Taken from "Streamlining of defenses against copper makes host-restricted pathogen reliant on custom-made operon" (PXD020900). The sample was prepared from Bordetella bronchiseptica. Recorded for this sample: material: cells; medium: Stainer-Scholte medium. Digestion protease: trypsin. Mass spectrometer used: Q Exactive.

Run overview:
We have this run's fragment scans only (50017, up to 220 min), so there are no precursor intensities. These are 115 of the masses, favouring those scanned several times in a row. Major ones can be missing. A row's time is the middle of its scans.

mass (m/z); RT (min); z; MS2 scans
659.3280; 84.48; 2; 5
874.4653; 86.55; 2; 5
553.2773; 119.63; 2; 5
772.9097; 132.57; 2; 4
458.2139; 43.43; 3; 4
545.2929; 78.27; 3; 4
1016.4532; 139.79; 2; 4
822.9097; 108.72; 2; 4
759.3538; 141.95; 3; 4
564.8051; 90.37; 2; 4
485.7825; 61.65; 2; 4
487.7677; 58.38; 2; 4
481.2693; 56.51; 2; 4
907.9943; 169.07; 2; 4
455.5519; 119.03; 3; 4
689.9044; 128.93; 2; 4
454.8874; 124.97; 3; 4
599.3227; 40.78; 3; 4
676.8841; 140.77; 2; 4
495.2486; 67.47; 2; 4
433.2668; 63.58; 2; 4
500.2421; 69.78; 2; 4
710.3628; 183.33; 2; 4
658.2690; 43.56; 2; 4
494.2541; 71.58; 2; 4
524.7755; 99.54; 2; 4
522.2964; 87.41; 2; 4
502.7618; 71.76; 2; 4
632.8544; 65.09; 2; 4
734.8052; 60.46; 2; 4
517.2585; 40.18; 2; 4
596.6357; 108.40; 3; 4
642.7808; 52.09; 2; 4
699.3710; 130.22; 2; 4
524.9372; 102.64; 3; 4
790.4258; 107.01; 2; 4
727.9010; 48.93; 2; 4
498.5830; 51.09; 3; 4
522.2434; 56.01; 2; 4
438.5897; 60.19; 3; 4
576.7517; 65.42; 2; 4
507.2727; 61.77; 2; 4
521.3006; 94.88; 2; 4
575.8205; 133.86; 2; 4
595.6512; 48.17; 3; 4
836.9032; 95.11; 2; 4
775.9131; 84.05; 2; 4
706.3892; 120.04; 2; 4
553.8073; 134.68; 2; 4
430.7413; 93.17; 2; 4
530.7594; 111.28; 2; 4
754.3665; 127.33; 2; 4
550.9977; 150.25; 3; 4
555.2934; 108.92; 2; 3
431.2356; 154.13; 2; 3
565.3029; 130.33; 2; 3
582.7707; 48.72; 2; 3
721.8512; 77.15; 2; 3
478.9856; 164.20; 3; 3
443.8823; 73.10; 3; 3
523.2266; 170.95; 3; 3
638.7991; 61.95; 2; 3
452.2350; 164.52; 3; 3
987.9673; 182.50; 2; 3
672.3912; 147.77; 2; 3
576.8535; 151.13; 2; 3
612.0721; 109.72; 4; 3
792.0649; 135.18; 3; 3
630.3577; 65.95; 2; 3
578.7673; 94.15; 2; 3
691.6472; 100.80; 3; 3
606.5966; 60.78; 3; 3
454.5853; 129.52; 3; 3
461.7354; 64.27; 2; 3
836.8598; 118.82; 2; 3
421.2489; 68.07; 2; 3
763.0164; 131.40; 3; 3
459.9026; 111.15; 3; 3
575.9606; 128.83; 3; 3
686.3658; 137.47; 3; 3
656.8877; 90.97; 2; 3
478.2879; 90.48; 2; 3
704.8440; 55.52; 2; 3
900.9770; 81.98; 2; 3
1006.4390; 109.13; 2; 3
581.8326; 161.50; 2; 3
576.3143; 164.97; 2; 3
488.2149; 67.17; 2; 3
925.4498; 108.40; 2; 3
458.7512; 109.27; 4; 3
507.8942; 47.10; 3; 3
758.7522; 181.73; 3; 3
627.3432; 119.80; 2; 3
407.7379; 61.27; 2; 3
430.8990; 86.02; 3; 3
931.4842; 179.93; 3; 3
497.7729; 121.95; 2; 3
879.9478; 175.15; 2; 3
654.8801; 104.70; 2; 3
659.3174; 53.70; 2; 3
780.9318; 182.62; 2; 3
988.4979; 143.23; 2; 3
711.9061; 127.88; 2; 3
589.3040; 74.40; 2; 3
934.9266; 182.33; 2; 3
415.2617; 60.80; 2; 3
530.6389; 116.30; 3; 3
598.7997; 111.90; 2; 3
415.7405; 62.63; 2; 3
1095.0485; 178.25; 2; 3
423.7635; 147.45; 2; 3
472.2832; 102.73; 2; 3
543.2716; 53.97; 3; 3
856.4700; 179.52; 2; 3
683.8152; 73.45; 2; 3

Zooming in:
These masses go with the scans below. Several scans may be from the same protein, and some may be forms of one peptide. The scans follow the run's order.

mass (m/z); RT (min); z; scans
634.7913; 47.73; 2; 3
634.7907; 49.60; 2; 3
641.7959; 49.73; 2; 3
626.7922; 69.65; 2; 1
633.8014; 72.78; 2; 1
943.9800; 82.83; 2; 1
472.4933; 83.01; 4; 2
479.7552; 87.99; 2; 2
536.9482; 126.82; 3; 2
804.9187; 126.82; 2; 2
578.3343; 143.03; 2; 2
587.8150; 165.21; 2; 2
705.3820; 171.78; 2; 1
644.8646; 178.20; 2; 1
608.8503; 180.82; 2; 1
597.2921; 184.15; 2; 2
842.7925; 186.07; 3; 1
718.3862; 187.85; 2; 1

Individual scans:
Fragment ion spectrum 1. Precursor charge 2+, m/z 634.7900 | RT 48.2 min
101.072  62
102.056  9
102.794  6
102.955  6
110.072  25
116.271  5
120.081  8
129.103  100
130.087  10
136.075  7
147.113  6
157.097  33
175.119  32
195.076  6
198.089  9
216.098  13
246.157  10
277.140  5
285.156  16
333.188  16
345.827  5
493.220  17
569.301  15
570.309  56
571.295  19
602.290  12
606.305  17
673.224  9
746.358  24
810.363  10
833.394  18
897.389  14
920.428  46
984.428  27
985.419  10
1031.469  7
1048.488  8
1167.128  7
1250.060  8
Ranking:
1) GVQSSGM[Oxidation]LC[Carbamidomethyl]SAR [99%]
Explained peaks: 101.07 is immonium Q; 129.10 is a2; 157.10 is b2; 175.12 is y1; 198.09 is internal QS-H2O; 216.10 is internal QS; 246.16 is y2; 285.16 is b3; 333.19 is y3; 493.22 is y4; 606.31 is y5; 746.36 is y7-CH4SO; 810.36 is y7; 833.39 is y8-CH4SO; 897.39 is y8; 920.43 is y9-CH4SO; 984.43 is y9; 1048.49 is y10-CH4SO

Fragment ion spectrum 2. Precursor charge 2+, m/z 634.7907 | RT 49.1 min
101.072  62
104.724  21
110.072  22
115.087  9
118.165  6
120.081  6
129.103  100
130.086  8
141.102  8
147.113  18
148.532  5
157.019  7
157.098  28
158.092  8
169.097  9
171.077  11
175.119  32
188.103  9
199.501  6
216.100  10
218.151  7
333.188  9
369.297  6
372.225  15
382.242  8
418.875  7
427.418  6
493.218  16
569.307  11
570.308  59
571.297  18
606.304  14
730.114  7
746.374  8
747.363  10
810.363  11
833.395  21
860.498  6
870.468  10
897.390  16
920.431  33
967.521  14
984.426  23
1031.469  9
Same precursor as scan 1. The peaks in common include scan 1's b2, y1, y3, y4, y5, y7, y8 and y9.
Ranking:
1) GVQSSGM[Oxidation]LC[Carbamidomethyl]SAR [99%]
Explained peaks: 101.07 is immonium Q; 129.10 is a2; 157.10 is b2; 158.09 is y1-NH3; 175.12 is y1; 333.19 is y3; 493.22 is y4; 606.30 is y5; 810.36 is y7; 833.40 is y8-CH4SO; 897.39 is y8; 920.43 is y9-CH4SO; 984.43 is y9

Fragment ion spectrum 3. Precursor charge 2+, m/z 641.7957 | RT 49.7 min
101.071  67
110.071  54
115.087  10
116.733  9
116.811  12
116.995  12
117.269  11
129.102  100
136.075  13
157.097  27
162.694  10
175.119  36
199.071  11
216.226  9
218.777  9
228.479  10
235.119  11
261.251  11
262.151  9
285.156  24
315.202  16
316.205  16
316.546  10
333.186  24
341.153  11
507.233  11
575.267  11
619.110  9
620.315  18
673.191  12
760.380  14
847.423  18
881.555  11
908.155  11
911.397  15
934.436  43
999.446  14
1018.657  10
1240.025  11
Relative to scan 2, the neutral mass is about 14.01 Da heavier. Shared peaks include scan 2's b2, y1 and y3. Moved by the same mass: scan 2's y4 to 507.23, y5 to 620.32, y8 to 911.40.
Ranking:
1) GVQSSGM[Oxidation]LC[Propionamide]SAR [90%]
Explained peaks: 101.07 is immonium Q; 129.10 is a2; 157.10 is b2; 175.12 is y1; 285.16 is b3; 333.19 is y3; 507.23 is y4; 620.32 is y5; 760.38 is y7-CH4SO; 911.40 is y8; 934.44 is y9-CH4SO

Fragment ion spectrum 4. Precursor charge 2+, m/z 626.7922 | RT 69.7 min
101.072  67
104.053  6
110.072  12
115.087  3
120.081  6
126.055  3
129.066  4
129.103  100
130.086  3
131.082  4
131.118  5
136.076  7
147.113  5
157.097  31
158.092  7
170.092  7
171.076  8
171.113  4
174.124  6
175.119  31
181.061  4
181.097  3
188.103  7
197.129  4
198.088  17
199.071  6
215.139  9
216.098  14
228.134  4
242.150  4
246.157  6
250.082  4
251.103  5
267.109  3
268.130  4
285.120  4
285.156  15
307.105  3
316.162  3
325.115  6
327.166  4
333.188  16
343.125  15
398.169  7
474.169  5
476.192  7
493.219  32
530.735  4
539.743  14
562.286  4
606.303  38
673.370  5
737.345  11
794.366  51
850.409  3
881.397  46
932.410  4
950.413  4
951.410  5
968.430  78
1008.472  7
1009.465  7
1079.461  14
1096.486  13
Relative to scan 1, this peptide measures about 16.00 Da lighter. Shared peaks include that scan's b2, b3, y1, y2, y3, y4 and y5. Moved by the same mass: scan 1's y7 to 794.37, y8 to 881.40, y9 to 968.43.
Ranking:
1) GVQSSGMLC[Carbamidomethyl]SAR [99%]
Explained peaks: 101.07 is immonium Q; 104.05 is immonium M; 129.10 is a2; 157.10 is b2; 158.09 is y1-NH3; 175.12 is y1; 188.10 is internal QS-CO; 198.09 is internal QS-H2O; 216.10 is internal QS; 228.13 is internal VQ; 246.16 is y2; 268.13 is b3-NH3; 285.16 is b3; 316.16 is y3-NH3; 333.19 is y3; 476.19 is y4-NH3; 493.22 is y4; 539.74 is y10-H2O++; 606.30 is y5; 737.35 is y6; 794.37 is y7; 881.40 is y8; 950.41 is y9-H2O; 951.41 is y9-NH3; 968.43 is y9; 1079.46 is y10-NH3; 1096.49 is y10

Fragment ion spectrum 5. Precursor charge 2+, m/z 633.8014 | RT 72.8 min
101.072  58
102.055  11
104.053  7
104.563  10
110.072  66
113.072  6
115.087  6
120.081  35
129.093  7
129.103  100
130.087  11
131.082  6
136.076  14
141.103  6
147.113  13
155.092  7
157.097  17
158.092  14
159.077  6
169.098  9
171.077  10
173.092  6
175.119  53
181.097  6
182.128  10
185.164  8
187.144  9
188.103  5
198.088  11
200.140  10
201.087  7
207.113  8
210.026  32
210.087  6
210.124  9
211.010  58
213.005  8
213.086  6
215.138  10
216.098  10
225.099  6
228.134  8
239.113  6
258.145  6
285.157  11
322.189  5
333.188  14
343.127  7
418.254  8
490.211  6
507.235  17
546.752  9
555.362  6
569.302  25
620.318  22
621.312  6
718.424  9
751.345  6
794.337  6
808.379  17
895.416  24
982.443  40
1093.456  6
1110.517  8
Against scan 4, this peptide measures about 14.02 Da heavier. Shared peaks include that scan's b2, b3, y1 and y3. Shifted by that mass: that scan's y4 to 507.24, y5 to 620.32, y7 to 808.38, y8 to 895.42, y9 to 982.44.
Ranking:
1) GVQSSGMLC[Propionamide]SAR [90%]
Explained peaks: 101.07 is immonium Q; 104.05 is immonium M; 129.10 is a2; 157.10 is b2; 158.09 is y1-NH3; 175.12 is y1; 285.16 is b3; 333.19 is y3; 490.21 is y4-NH3; 507.24 is y4; 546.75 is y10-H2O++; 620.32 is y5; 808.38 is y7; 895.42 is y8; 982.44 is y9

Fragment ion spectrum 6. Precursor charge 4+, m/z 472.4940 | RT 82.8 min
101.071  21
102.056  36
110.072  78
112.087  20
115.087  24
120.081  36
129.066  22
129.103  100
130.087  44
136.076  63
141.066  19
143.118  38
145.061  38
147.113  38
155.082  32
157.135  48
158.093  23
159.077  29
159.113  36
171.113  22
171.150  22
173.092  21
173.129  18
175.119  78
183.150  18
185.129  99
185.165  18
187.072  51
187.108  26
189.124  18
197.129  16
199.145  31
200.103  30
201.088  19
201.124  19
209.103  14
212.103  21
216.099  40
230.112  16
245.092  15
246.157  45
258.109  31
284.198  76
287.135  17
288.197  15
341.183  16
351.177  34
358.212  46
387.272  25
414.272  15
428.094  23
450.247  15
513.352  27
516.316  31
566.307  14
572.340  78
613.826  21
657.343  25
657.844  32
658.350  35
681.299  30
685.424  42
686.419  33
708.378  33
Ranking:
1) DGGTHVNISGAAVAAHAPNK [90%]
Explained peaks: 110.07 is immonium H; 129.10 is y1-H2O; 130.09 is y1-NH3; 145.06 is a2; 147.11 is y1; 341.18 is y3-NH3; 358.21 is y3; 566.31 is y5; 681.30 is b7; 708.38 is y7

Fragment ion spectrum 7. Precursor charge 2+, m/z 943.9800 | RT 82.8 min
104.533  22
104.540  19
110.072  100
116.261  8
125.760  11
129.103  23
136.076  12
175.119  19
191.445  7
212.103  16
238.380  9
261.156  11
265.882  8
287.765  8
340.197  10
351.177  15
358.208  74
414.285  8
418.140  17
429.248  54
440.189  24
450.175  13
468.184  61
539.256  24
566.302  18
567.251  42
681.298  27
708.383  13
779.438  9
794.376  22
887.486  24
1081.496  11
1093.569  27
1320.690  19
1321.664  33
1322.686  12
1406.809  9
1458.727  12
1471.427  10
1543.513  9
Same neutral mass as scan 6, at another charge and at about the same time. The peaks in common include scan 6's b7, y3, y5 and y7.
Ranking:
1) DGGTHVNISGAAVAAHAPNK [90%]
Explained peaks: 110.07 is immonium H; 129.10 is y1-H2O; 212.10 is internal PN; 261.16 is y2; 340.20 is y3-H2O; 351.18 is internal HVN; 358.21 is y3; 429.25 is y4; 440.19 is a5; 450.18 is b5-H2O; 468.18 is b5; 539.26 is a6; 566.30 is y5; 567.25 is b6; 681.30 is b7; 708.38 is y7; 794.38 is b8; 1093.57 is y12; 1320.69 is y14; 1321.66 is b15; 1458.73 is b16

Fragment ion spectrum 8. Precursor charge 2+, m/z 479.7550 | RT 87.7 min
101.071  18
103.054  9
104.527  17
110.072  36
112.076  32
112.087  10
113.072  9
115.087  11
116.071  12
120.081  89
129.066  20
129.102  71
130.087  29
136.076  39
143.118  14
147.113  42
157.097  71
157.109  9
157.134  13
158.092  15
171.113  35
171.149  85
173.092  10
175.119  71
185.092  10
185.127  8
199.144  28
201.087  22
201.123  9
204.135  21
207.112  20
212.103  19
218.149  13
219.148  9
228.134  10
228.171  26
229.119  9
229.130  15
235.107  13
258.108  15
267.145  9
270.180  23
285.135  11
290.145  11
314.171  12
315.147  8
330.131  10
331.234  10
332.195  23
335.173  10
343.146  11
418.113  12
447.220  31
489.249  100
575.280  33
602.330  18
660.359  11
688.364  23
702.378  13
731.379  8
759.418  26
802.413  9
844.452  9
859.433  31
Ranking:
1) VGAELPGGMK [99%]
Explained peaks: 129.10 is a2; 130.09 is y1-NH3; 147.11 is y1; 157.10 is b2; 212.10 is internal PGG; 228.13 is b3; 258.11 is internal GAE; 314.17 is internal AEL; 335.17 is y3; 343.15 is internal PGGM; 489.25 is y5; 602.33 is y6; 731.38 is y7; 802.41 is y8; 859.43 is y9

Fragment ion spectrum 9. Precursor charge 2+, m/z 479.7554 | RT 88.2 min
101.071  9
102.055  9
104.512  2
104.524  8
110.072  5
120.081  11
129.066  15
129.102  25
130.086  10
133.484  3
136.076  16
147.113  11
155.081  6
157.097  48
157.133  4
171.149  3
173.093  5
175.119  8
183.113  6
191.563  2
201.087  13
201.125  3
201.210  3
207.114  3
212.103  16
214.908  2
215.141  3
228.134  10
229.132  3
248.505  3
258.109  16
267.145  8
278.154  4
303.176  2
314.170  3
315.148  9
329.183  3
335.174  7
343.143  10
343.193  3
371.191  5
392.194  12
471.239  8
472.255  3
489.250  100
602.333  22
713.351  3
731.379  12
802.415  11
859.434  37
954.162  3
The same precursor as scan 8. Recurring here: that scan's b3, y1, y3, y5, y6, y7, y8 and y9.
Ranking:
1) VGAELPGGMK [99%]
Explained peaks: 101.07 is internal GA-CO; 102.06 is immonium E; 129.07 is internal GA; 129.10 is a2; 130.09 is y1-NH3; 147.11 is y1; 155.08 is internal PG; 157.10 is b2; 173.09 is internal AE-CO; 201.09 is internal AE; 212.10 is internal PGG; 228.13 is b3; 258.11 is internal GAE; 278.15 is y2; 314.17 is internal AEL; 335.17 is y3; 343.14 is internal PGGM; 371.19 is internal GAEL; 392.19 is y4; 471.24 is precursor-NH3++; 489.25 is y5; 602.33 is y6; 731.38 is y7; 802.42 is y8; 859.43 is y9

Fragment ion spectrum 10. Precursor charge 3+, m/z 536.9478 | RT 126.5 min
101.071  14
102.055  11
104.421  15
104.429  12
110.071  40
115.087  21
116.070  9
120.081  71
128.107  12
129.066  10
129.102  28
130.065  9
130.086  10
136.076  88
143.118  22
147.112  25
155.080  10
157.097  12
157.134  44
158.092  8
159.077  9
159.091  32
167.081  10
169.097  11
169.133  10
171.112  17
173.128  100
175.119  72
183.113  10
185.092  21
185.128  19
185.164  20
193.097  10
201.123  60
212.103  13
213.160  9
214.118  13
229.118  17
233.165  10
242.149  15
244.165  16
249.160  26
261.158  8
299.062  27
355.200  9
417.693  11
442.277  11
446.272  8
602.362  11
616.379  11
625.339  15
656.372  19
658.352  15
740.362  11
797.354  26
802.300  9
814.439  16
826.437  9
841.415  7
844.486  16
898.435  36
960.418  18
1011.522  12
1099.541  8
Ranking:
1) SLVNPSIGTDELAHR [99%]
Explained peaks: 102.06 is immonium E; 110.07 is immonium H; 158.09 is y1-NH3; 173.13 is a2; 175.12 is y1; 183.11 is b2-H2O; 201.12 is b2; 355.20 is internal PSIG; 625.34 is y5; 740.36 is y6; 841.42 is y7; 898.44 is y8; 1011.52 is y9

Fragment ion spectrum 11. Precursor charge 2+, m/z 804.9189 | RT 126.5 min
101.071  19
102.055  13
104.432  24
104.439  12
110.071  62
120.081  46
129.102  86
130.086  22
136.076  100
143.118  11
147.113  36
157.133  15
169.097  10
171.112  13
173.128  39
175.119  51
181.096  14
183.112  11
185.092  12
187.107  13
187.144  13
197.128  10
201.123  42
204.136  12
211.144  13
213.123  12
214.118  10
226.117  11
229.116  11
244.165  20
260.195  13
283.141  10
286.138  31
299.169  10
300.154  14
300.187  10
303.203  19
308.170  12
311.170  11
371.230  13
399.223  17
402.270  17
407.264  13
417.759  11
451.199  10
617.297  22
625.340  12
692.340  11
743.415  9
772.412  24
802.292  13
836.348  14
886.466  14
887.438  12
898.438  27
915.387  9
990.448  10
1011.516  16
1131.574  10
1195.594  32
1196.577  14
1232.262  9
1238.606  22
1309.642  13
The same neutral mass as scan 10, at another charge and at about the same time. The peaks in common include scan 10's b2, y1, y5, y8 and y9.
Ranking:
1) SLVNPSIGTDELAHR [99%]
Explained peaks: 102.06 is immonium E; 110.07 is immonium H; 173.13 is a2; 175.12 is y1; 183.11 is b2-H2O; 201.12 is b2; 300.19 is b3; 311.17 is internal VNP; 625.34 is y5; 898.44 is y8; 1011.52 is y9; 1195.59 is y11; 1309.64 is y12

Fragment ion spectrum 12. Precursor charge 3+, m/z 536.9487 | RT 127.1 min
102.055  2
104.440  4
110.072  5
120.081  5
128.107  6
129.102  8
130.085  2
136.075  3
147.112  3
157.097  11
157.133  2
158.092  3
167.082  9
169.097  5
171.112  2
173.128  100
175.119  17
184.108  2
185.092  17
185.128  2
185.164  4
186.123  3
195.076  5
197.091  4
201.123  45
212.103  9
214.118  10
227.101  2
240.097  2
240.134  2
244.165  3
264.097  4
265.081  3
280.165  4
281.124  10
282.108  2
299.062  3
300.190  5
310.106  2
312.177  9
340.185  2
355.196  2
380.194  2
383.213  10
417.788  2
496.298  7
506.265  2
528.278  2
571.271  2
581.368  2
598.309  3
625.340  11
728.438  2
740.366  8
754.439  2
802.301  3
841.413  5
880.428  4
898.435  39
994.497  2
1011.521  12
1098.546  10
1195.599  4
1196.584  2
The same neutral mass as scan 11, in a different charge state. Recurring here: that scan's b2, b3, y1, y5, y8, y9 and y11.
Ranking:
1) SLVNPSIGTDELAHR [99%]
Explained peaks: 102.06 is immonium E; 110.07 is immonium H; 157.10 is internal PS-CO; 157.13 is internal LA-CO; 158.09 is y1-NH3; 167.08 is internal PS-H2O; 171.11 is internal IG; 173.13 is a2; 175.12 is y1; 184.11 is internal NP-CO; 185.09 is internal PS; 185.13 is internal LA; 186.12 is internal VN-CO; 201.12 is b2; 212.10 is internal NP; 214.12 is internal VN; 300.19 is b3; 312.18 is y2; 355.20 is internal PSIG; 383.21 is y3; 496.30 is y4; 506.27 is y9++; 571.27 is internal PSIGTD; 625.34 is y5; 740.37 is y6; 841.41 is y7; 880.43 is y8-H2O; 898.44 is y8; 994.50 is y9-NH3; 1011.52 is y9; 1098.55 is y10; 1195.60 is y11

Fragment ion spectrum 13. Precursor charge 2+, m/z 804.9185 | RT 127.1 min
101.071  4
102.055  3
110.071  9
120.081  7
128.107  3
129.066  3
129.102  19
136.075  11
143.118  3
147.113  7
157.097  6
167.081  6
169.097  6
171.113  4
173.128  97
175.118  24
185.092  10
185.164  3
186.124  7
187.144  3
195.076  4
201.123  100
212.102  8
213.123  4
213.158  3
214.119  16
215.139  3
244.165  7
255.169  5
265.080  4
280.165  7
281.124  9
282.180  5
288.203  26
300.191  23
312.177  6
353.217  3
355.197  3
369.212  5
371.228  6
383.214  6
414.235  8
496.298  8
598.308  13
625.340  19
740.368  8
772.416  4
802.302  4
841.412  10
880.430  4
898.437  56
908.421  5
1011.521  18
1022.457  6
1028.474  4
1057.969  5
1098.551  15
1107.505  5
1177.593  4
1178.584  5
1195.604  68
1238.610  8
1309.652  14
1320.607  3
The same precursor as scan 11. Shared peaks include scan 11's b2, b3, y1, y5, y8, y9, y11 and y12.
Ranking:
1) SLVNPSIGTDELAHR [99%]
Explained peaks: 102.06 is immonium E; 110.07 is immonium H; 143.12 is internal IG-CO; 157.10 is internal PS-CO; 167.08 is internal PS-H2O; 171.11 is internal IG; 173.13 is a2; 175.12 is y1; 185.09 is internal PS; 185.16 is internal LV-CO; 186.12 is internal VN-CO; 201.12 is b2; 212.10 is internal NP; 213.16 is internal LV; 214.12 is internal VN; 282.18 is b3-H2O; 300.19 is b3; 312.18 is y2; 355.20 is internal PSIG; 383.21 is y3; 414.24 is b4; 496.30 is y4; 625.34 is y5; 740.37 is y6; 841.41 is y7; 880.43 is y8-H2O; 898.44 is y8; 1011.52 is y9; 1098.55 is y10; 1177.59 is y11-H2O; 1178.58 is y11-NH3; 1195.60 is y11; 1309.65 is y12

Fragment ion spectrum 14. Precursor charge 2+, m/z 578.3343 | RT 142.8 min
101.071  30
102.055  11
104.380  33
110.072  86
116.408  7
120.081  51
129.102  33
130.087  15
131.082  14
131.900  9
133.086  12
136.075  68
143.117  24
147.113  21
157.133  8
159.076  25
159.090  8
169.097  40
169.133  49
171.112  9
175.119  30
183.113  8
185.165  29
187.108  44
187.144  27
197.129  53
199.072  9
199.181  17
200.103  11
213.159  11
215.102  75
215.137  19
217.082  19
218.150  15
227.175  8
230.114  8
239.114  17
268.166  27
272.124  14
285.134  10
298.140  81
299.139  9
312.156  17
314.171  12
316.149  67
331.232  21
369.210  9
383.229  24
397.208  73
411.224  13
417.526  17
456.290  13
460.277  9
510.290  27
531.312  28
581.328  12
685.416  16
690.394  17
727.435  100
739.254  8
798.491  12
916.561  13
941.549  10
Ranking:
1) VDTLPVAEIAK [99%]
Explained peaks: 102.06 is immonium E; 129.10 is y1-H2O; 130.09 is y1-NH3; 147.11 is y1; 187.11 is a2; 215.10 is b2; 218.15 is y2; 268.17 is internal PVA; 298.14 is b3-H2O; 314.17 is internal AEI; 316.15 is b3; 331.23 is y3; 397.21 is internal PVAE; 411.22 is b4-H2O; 460.28 is y4; 510.29 is internal PVAEI; 531.31 is y5; 581.33 is internal PVAEIA; 727.44 is y7

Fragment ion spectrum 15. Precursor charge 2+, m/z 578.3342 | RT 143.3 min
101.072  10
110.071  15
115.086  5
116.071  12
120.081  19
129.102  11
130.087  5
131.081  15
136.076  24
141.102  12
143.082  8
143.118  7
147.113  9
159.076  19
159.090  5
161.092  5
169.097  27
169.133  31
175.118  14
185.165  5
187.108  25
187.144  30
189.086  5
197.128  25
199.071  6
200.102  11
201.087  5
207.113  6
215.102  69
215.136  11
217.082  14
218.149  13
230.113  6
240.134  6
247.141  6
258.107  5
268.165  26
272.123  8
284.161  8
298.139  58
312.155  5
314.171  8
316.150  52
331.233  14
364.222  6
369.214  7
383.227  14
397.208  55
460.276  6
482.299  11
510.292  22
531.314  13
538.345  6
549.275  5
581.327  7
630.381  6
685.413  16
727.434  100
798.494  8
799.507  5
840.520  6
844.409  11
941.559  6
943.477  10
Same precursor as scan 14. Recurring here: that scan's b2, b3, y1, y2, y3, y4, y5 and y7.
Ranking:
1) VDTLPVAEIAK [99%]
Explained peaks: 129.10 is y1-H2O; 130.09 is y1-NH3; 147.11 is y1; 187.11 is a2; 215.10 is b2; 218.15 is y2; 268.17 is internal PVA; 298.14 is b3-H2O; 314.17 is internal AEI; 316.15 is b3; 331.23 is y3; 364.22 is y7++; 397.21 is internal PVAE; 460.28 is y4; 510.29 is internal PVAEI; 531.31 is y5; 581.33 is internal PVAEIA; 630.38 is y6; 727.43 is y7; 840.52 is y8; 941.56 is y9

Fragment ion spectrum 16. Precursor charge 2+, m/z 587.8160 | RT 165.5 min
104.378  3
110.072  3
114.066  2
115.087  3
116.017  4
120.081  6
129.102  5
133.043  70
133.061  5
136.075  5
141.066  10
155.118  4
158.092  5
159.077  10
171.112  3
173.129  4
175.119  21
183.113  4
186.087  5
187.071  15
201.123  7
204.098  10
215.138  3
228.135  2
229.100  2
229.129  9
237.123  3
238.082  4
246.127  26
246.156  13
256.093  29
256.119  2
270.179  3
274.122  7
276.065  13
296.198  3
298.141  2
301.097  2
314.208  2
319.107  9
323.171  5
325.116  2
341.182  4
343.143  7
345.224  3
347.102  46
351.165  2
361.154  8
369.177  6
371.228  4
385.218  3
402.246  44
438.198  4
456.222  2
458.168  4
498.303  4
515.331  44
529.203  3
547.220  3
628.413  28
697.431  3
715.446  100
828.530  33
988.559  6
Ranking:
1) ADC[Carbamidomethyl]LSILGVAR [99%]
Explained peaks: 133.04 is immonium C(cam); 158.09 is y1-NH3; 159.08 is a2; 171.11 is internal LG; 173.13 is internal LS-CO; 175.12 is y1; 183.11 is internal LS-H2O; 187.07 is b2; 201.12 is internal LS; 228.14 is internal GVA; 229.13 is y2-NH3; 246.13 is internal C[Carbamidomethyl]L-CO; 246.16 is y2; 270.18 is internal LGV; 274.12 is internal C[Carbamidomethyl]L; 276.07 is internal DC[Carbamidomethyl]; 296.20 is internal LSI-H2O; 314.21 is internal LSI; 319.11 is a3; 343.14 is internal C[Carbamidomethyl]LS-H2O; 345.22 is y3; 347.10 is b3; 361.15 is internal C[Carbamidomethyl]LS; 371.23 is internal SILG; 385.22 is y4-NH3; 402.25 is y4; 498.30 is y5-NH3; 515.33 is y5; 529.20 is b5-H2O; 547.22 is b5; 628.41 is y6; 697.43 is y7-H2O; 715.45 is y7; 828.53 is y8; 988.56 is y9

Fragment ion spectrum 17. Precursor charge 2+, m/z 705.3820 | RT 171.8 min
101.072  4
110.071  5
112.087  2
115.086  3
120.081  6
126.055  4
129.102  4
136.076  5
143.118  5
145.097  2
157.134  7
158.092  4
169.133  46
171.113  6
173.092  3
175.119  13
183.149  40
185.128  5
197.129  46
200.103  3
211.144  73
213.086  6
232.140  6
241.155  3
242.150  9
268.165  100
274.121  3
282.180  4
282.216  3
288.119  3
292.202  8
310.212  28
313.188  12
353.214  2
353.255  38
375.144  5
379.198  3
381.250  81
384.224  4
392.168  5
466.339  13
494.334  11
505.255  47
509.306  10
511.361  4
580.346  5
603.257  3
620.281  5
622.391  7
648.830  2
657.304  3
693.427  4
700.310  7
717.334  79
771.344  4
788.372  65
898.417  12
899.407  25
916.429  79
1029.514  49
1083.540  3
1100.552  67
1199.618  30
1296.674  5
Ranking:
1) LPVAIQAPDLC[Carbamidomethyl]GR [99%]
Explained peaks: 101.07 is immonium Q; 112.09 is immonium R-NH3; 143.12 is internal VA-CO; 157.13 is internal AI-CO; 158.09 is y1-NH3; 169.13 is internal PV-CO; 171.11 is internal VA; 175.12 is y1; 183.15 is a2; 185.13 is internal AI; 197.13 is internal PV; 200.10 is internal QA; 211.14 is b2; 213.09 is internal PD; 232.14 is y2; 242.15 is internal IQ; 268.17 is internal PVA; 274.12 is internal LC[Carbamidomethyl]; 282.22 is a3; 292.20 is b3-H2O; 310.21 is b3; 313.19 is internal AIQ; 353.26 is a4; 375.14 is y3-NH3; 381.25 is b4; 384.22 is internal AIQA; 392.17 is y3; 466.34 is a5; 494.33 is b5; 505.26 is y4; 509.31 is internal PVAIQ; 580.35 is internal PVAIQA; 603.26 is y5-NH3; 620.28 is y5; 622.39 is b6; 693.43 is b7; 700.31 is y6-NH3; 717.33 is y6; 771.34 is y7-NH3; 788.37 is y7; 898.42 is y8-H2O; 899.41 is y8-NH3; 916.43 is y8; 1029.51 is y9; 1100.55 is y10; 1199.62 is y11; 1296.67 is y12

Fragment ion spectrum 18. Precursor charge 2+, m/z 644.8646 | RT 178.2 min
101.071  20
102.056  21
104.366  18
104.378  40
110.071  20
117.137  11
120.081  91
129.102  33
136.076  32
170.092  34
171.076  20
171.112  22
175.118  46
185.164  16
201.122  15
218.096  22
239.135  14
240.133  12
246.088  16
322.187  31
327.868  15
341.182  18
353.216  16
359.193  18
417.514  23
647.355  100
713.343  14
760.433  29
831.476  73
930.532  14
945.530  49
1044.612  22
Ranking:
1) LGSTVAIPVEFR [99%]
Explained peaks: 102.06 is immonium E; 120.08 is immonium F; 171.11 is b2; 175.12 is y1; 201.12 is internal TV; 240.13 is b3-H2O; 322.19 is y2; 341.18 is b4-H2O; 359.19 is b4; 647.36 is y5; 760.43 is y6; 831.48 is y7; 930.53 is y8

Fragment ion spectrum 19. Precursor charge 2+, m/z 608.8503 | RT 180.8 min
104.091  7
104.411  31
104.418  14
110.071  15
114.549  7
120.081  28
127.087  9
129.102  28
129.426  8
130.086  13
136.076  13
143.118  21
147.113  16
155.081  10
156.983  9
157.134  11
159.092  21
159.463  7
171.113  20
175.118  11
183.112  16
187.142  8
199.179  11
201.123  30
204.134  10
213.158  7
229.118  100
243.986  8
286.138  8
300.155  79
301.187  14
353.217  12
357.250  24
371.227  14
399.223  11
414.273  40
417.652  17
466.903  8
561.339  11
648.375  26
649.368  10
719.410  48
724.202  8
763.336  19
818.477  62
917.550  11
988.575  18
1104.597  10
Ranking:
1) LDAVVASFGPLK [99%]
Explained peaks: 120.08 is immonium F; 127.09 is internal GP-CO; 129.10 is y1-H2O; 130.09 is y1-NH3; 143.12 is internal AV-CO; 147.11 is y1; 155.08 is internal GP; 171.11 is internal AV; 201.12 is a2; 229.12 is b2; 286.14 is internal DAV; 300.16 is b3; 357.25 is y3; 371.23 is a4; 399.22 is b4; 414.27 is y4; 561.34 is y5; 648.38 is y6; 719.41 is y7; 818.48 is y8; 917.55 is y9; 988.58 is y10

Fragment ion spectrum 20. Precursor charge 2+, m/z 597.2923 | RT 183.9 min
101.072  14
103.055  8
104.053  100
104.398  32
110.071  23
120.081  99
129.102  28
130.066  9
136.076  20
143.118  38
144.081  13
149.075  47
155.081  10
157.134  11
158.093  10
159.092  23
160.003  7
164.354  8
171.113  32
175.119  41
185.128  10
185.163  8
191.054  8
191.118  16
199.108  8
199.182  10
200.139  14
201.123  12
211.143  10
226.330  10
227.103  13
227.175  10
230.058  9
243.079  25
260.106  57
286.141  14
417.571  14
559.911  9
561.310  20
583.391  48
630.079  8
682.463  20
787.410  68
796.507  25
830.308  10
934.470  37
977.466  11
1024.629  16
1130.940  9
Ranking:
1) MQFPESWLR [99%]
Explained peaks: 101.07 is immonium Q; 104.05 is immonium M; 120.08 is immonium F; 158.09 is y1-NH3; 159.09 is immonium W; 175.12 is y1; 199.11 is internal PE-CO; 227.10 is internal PE; 243.08 is b2-NH3; 260.11 is b2; 561.31 is y4; 787.41 is y6; 934.47 is y7

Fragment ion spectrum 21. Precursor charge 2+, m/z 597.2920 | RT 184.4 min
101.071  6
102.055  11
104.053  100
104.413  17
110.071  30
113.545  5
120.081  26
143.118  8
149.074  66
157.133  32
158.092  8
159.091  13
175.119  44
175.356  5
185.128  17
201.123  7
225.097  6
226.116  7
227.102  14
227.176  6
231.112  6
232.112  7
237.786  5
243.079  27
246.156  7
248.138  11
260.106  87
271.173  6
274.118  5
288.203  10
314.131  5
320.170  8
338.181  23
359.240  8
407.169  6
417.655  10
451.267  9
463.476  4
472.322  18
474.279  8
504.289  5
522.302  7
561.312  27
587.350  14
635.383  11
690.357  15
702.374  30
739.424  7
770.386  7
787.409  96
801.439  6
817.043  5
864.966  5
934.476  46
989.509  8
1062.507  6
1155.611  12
The same precursor as scan 20. Recurring here: scan 20's b2, y1, y4, y6 and y7.
Ranking:
1) MQFPESWLR [99%]
Explained peaks: 101.07 is immonium Q; 102.06 is immonium E; 104.05 is immonium M; 120.08 is immonium F; 158.09 is y1-NH3; 159.09 is immonium W; 175.12 is y1; 227.10 is internal PE; 232.11 is a2; 243.08 is b2-NH3; 260.11 is b2; 271.17 is y2-NH3; 274.12 is internal SW; 288.20 is y2; 407.17 is b3; 474.28 is y3; 561.31 is y4; 690.36 is y5; 770.39 is y6-NH3; 787.41 is y6; 934.48 is y7

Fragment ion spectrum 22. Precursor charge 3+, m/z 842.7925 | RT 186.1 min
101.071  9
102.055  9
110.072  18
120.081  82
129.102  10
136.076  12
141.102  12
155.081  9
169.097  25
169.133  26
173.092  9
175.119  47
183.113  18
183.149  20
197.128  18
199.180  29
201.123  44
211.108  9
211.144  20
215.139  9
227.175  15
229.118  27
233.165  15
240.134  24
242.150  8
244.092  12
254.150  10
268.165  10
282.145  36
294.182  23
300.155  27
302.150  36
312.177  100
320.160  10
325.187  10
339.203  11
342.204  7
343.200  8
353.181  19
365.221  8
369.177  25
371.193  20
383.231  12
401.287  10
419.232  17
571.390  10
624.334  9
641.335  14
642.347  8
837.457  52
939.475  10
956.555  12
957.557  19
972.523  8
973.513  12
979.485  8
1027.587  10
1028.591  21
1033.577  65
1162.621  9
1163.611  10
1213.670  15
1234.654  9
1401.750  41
Ranking:
1) EVAALTGTPLTAPAAEPVPVTIDHR [90%]
Explained peaks: 102.06 is a1; 110.07 is immonium H; 141.10 is internal AP-CO; 155.08 is internal TA-H2O; 169.10 is internal AP; 169.13 is internal PV-CO; 173.09 is internal TA; 175.12 is y1; 183.15 is internal PL-CO; 197.13 is internal PV; 201.12 is a2; 211.11 is b2-H2O; 211.14 is internal PL; 215.14 is internal LT; 229.12 is b2; 240.13 is internal APA; 242.15 is internal VAA; 282.15 is b3-H2O; 294.18 is internal PVP; 300.16 is b3; 312.18 is y2; 343.20 is a4; 353.18 is b4-H2O; 369.18 is internal PAAE; 371.19 is b4; 383.23 is internal PLTA; 419.23 is y7++; 624.33 is b7-H2O; 641.34 is y5; 642.35 is b7; 837.46 is y7; 1033.58 is y9; 1162.62 is y10; 1401.75 is y13
Apparently also in the isolation window: LLDQGQAGDNVGILLR, 2+, precursor 841.46. Ions: 227.18 is b2; 342.20 is b3; 401.29 is y3; 571.39 is y5; 956.56 is y9; 1027.59 is y10

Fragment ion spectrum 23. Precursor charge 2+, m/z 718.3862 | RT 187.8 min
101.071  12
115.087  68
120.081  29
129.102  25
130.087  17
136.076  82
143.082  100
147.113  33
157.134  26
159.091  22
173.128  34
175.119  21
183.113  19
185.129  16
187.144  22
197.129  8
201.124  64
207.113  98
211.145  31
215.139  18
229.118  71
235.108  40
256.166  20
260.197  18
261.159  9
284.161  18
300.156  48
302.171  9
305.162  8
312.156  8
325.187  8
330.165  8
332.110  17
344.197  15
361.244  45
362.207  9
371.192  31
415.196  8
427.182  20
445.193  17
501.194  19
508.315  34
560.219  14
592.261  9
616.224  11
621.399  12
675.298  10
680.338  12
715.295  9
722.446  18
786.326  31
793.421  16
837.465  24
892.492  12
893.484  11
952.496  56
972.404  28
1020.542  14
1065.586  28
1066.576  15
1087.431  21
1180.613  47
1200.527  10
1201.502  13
Ranking:
1) AALDLDDTLFTLK [99%]
Explained peaks: 115.09 is a2; 120.08 is immonium F; 129.10 is y1-H2O; 130.09 is y1-NH3; 143.08 is b2; 147.11 is y1; 256.17 is b3; 260.20 is y2; 300.16 is internal ALD; 312.16 is internal DTL-H2O; 330.17 is internal DTL; 332.11 is internal DDT; 344.20 is internal TLF-H2O; 361.24 is y3; 362.21 is internal TLF; 371.19 is b4; 445.19 is internal LDDT; 508.32 is y4; 621.40 is y5; 722.45 is y6; 837.47 is y7; 952.50 is y8; 1065.59 is y9; 1180.61 is y10

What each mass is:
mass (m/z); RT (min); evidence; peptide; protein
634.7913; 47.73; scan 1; GVQSSGM[Oxidation]LC[Carbamidomethyl]SAR; pheT
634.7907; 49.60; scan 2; GVQSSGM[Oxidation]LC[Carbamidomethyl]SAR; pheT
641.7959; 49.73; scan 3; GVQSSGM[Oxidation]LC[Propionamide]SAR; pheT
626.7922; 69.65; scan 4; GVQSSGMLC[Carbamidomethyl]SAR; pheT
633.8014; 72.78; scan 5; GVQSSGMLC[Propionamide]SAR; pheT
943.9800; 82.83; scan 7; DGGTHVNISGAAVAAHAPNK; ABC transporter, solute-binding protein (A0ABR4RJH4)
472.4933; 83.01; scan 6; DGGTHVNISGAAVAAHAPNK; ABC transporter, solute-binding protein (A0ABR4RJH4)
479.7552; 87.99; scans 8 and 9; VGAELPGGMK; pheT
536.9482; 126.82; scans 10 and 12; SLVNPSIGTDELAHR; pheT
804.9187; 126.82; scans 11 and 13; SLVNPSIGTDELAHR; pheT
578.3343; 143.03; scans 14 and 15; VDTLPVAEIAK; ABC transporter, solute-binding protein (A0ABR4RJH4)
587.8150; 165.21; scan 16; ADC[Carbamidomethyl]LSILGVAR; pheT
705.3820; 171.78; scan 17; LPVAIQAPDLC[Carbamidomethyl]GR; pheT
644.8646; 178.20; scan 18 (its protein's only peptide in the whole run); LGSTVAIPVEFR; Sigma-54 interaction domain protein (A0ABR4RES5) (rests on one peptide)
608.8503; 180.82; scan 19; LDAVVASFGPLK; ABC transporter, solute-binding protein (A0ABR4RJH4)
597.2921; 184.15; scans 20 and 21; MQFPESWLR; pheT
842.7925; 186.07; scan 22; EVAALTGTPLTAPAAEPVPVTIDHR; pheT
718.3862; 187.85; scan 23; AALDLDDTLFTLK; pheT

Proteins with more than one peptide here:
- Scans 1, 2, 3, 4, 5, 8, 9, 10, 11, 12, 13, 16, 17, 20, 21, 22 and 23: 8 peptides of Phenylalanine--tRNA ligase beta subunit (pheT, Q7WKR4). These scans cover residues 1-24, 95-104, 112-123, 149-161 and 167-215 of its 805 residues.
- Scans 6, 7, 14, 15 and 19: 3 peptides of ABC transporter, solute-binding protein (L490_2762, A0ABR4RJH4). These scans cover residues 258-277 and 311-333 of its 349 residues.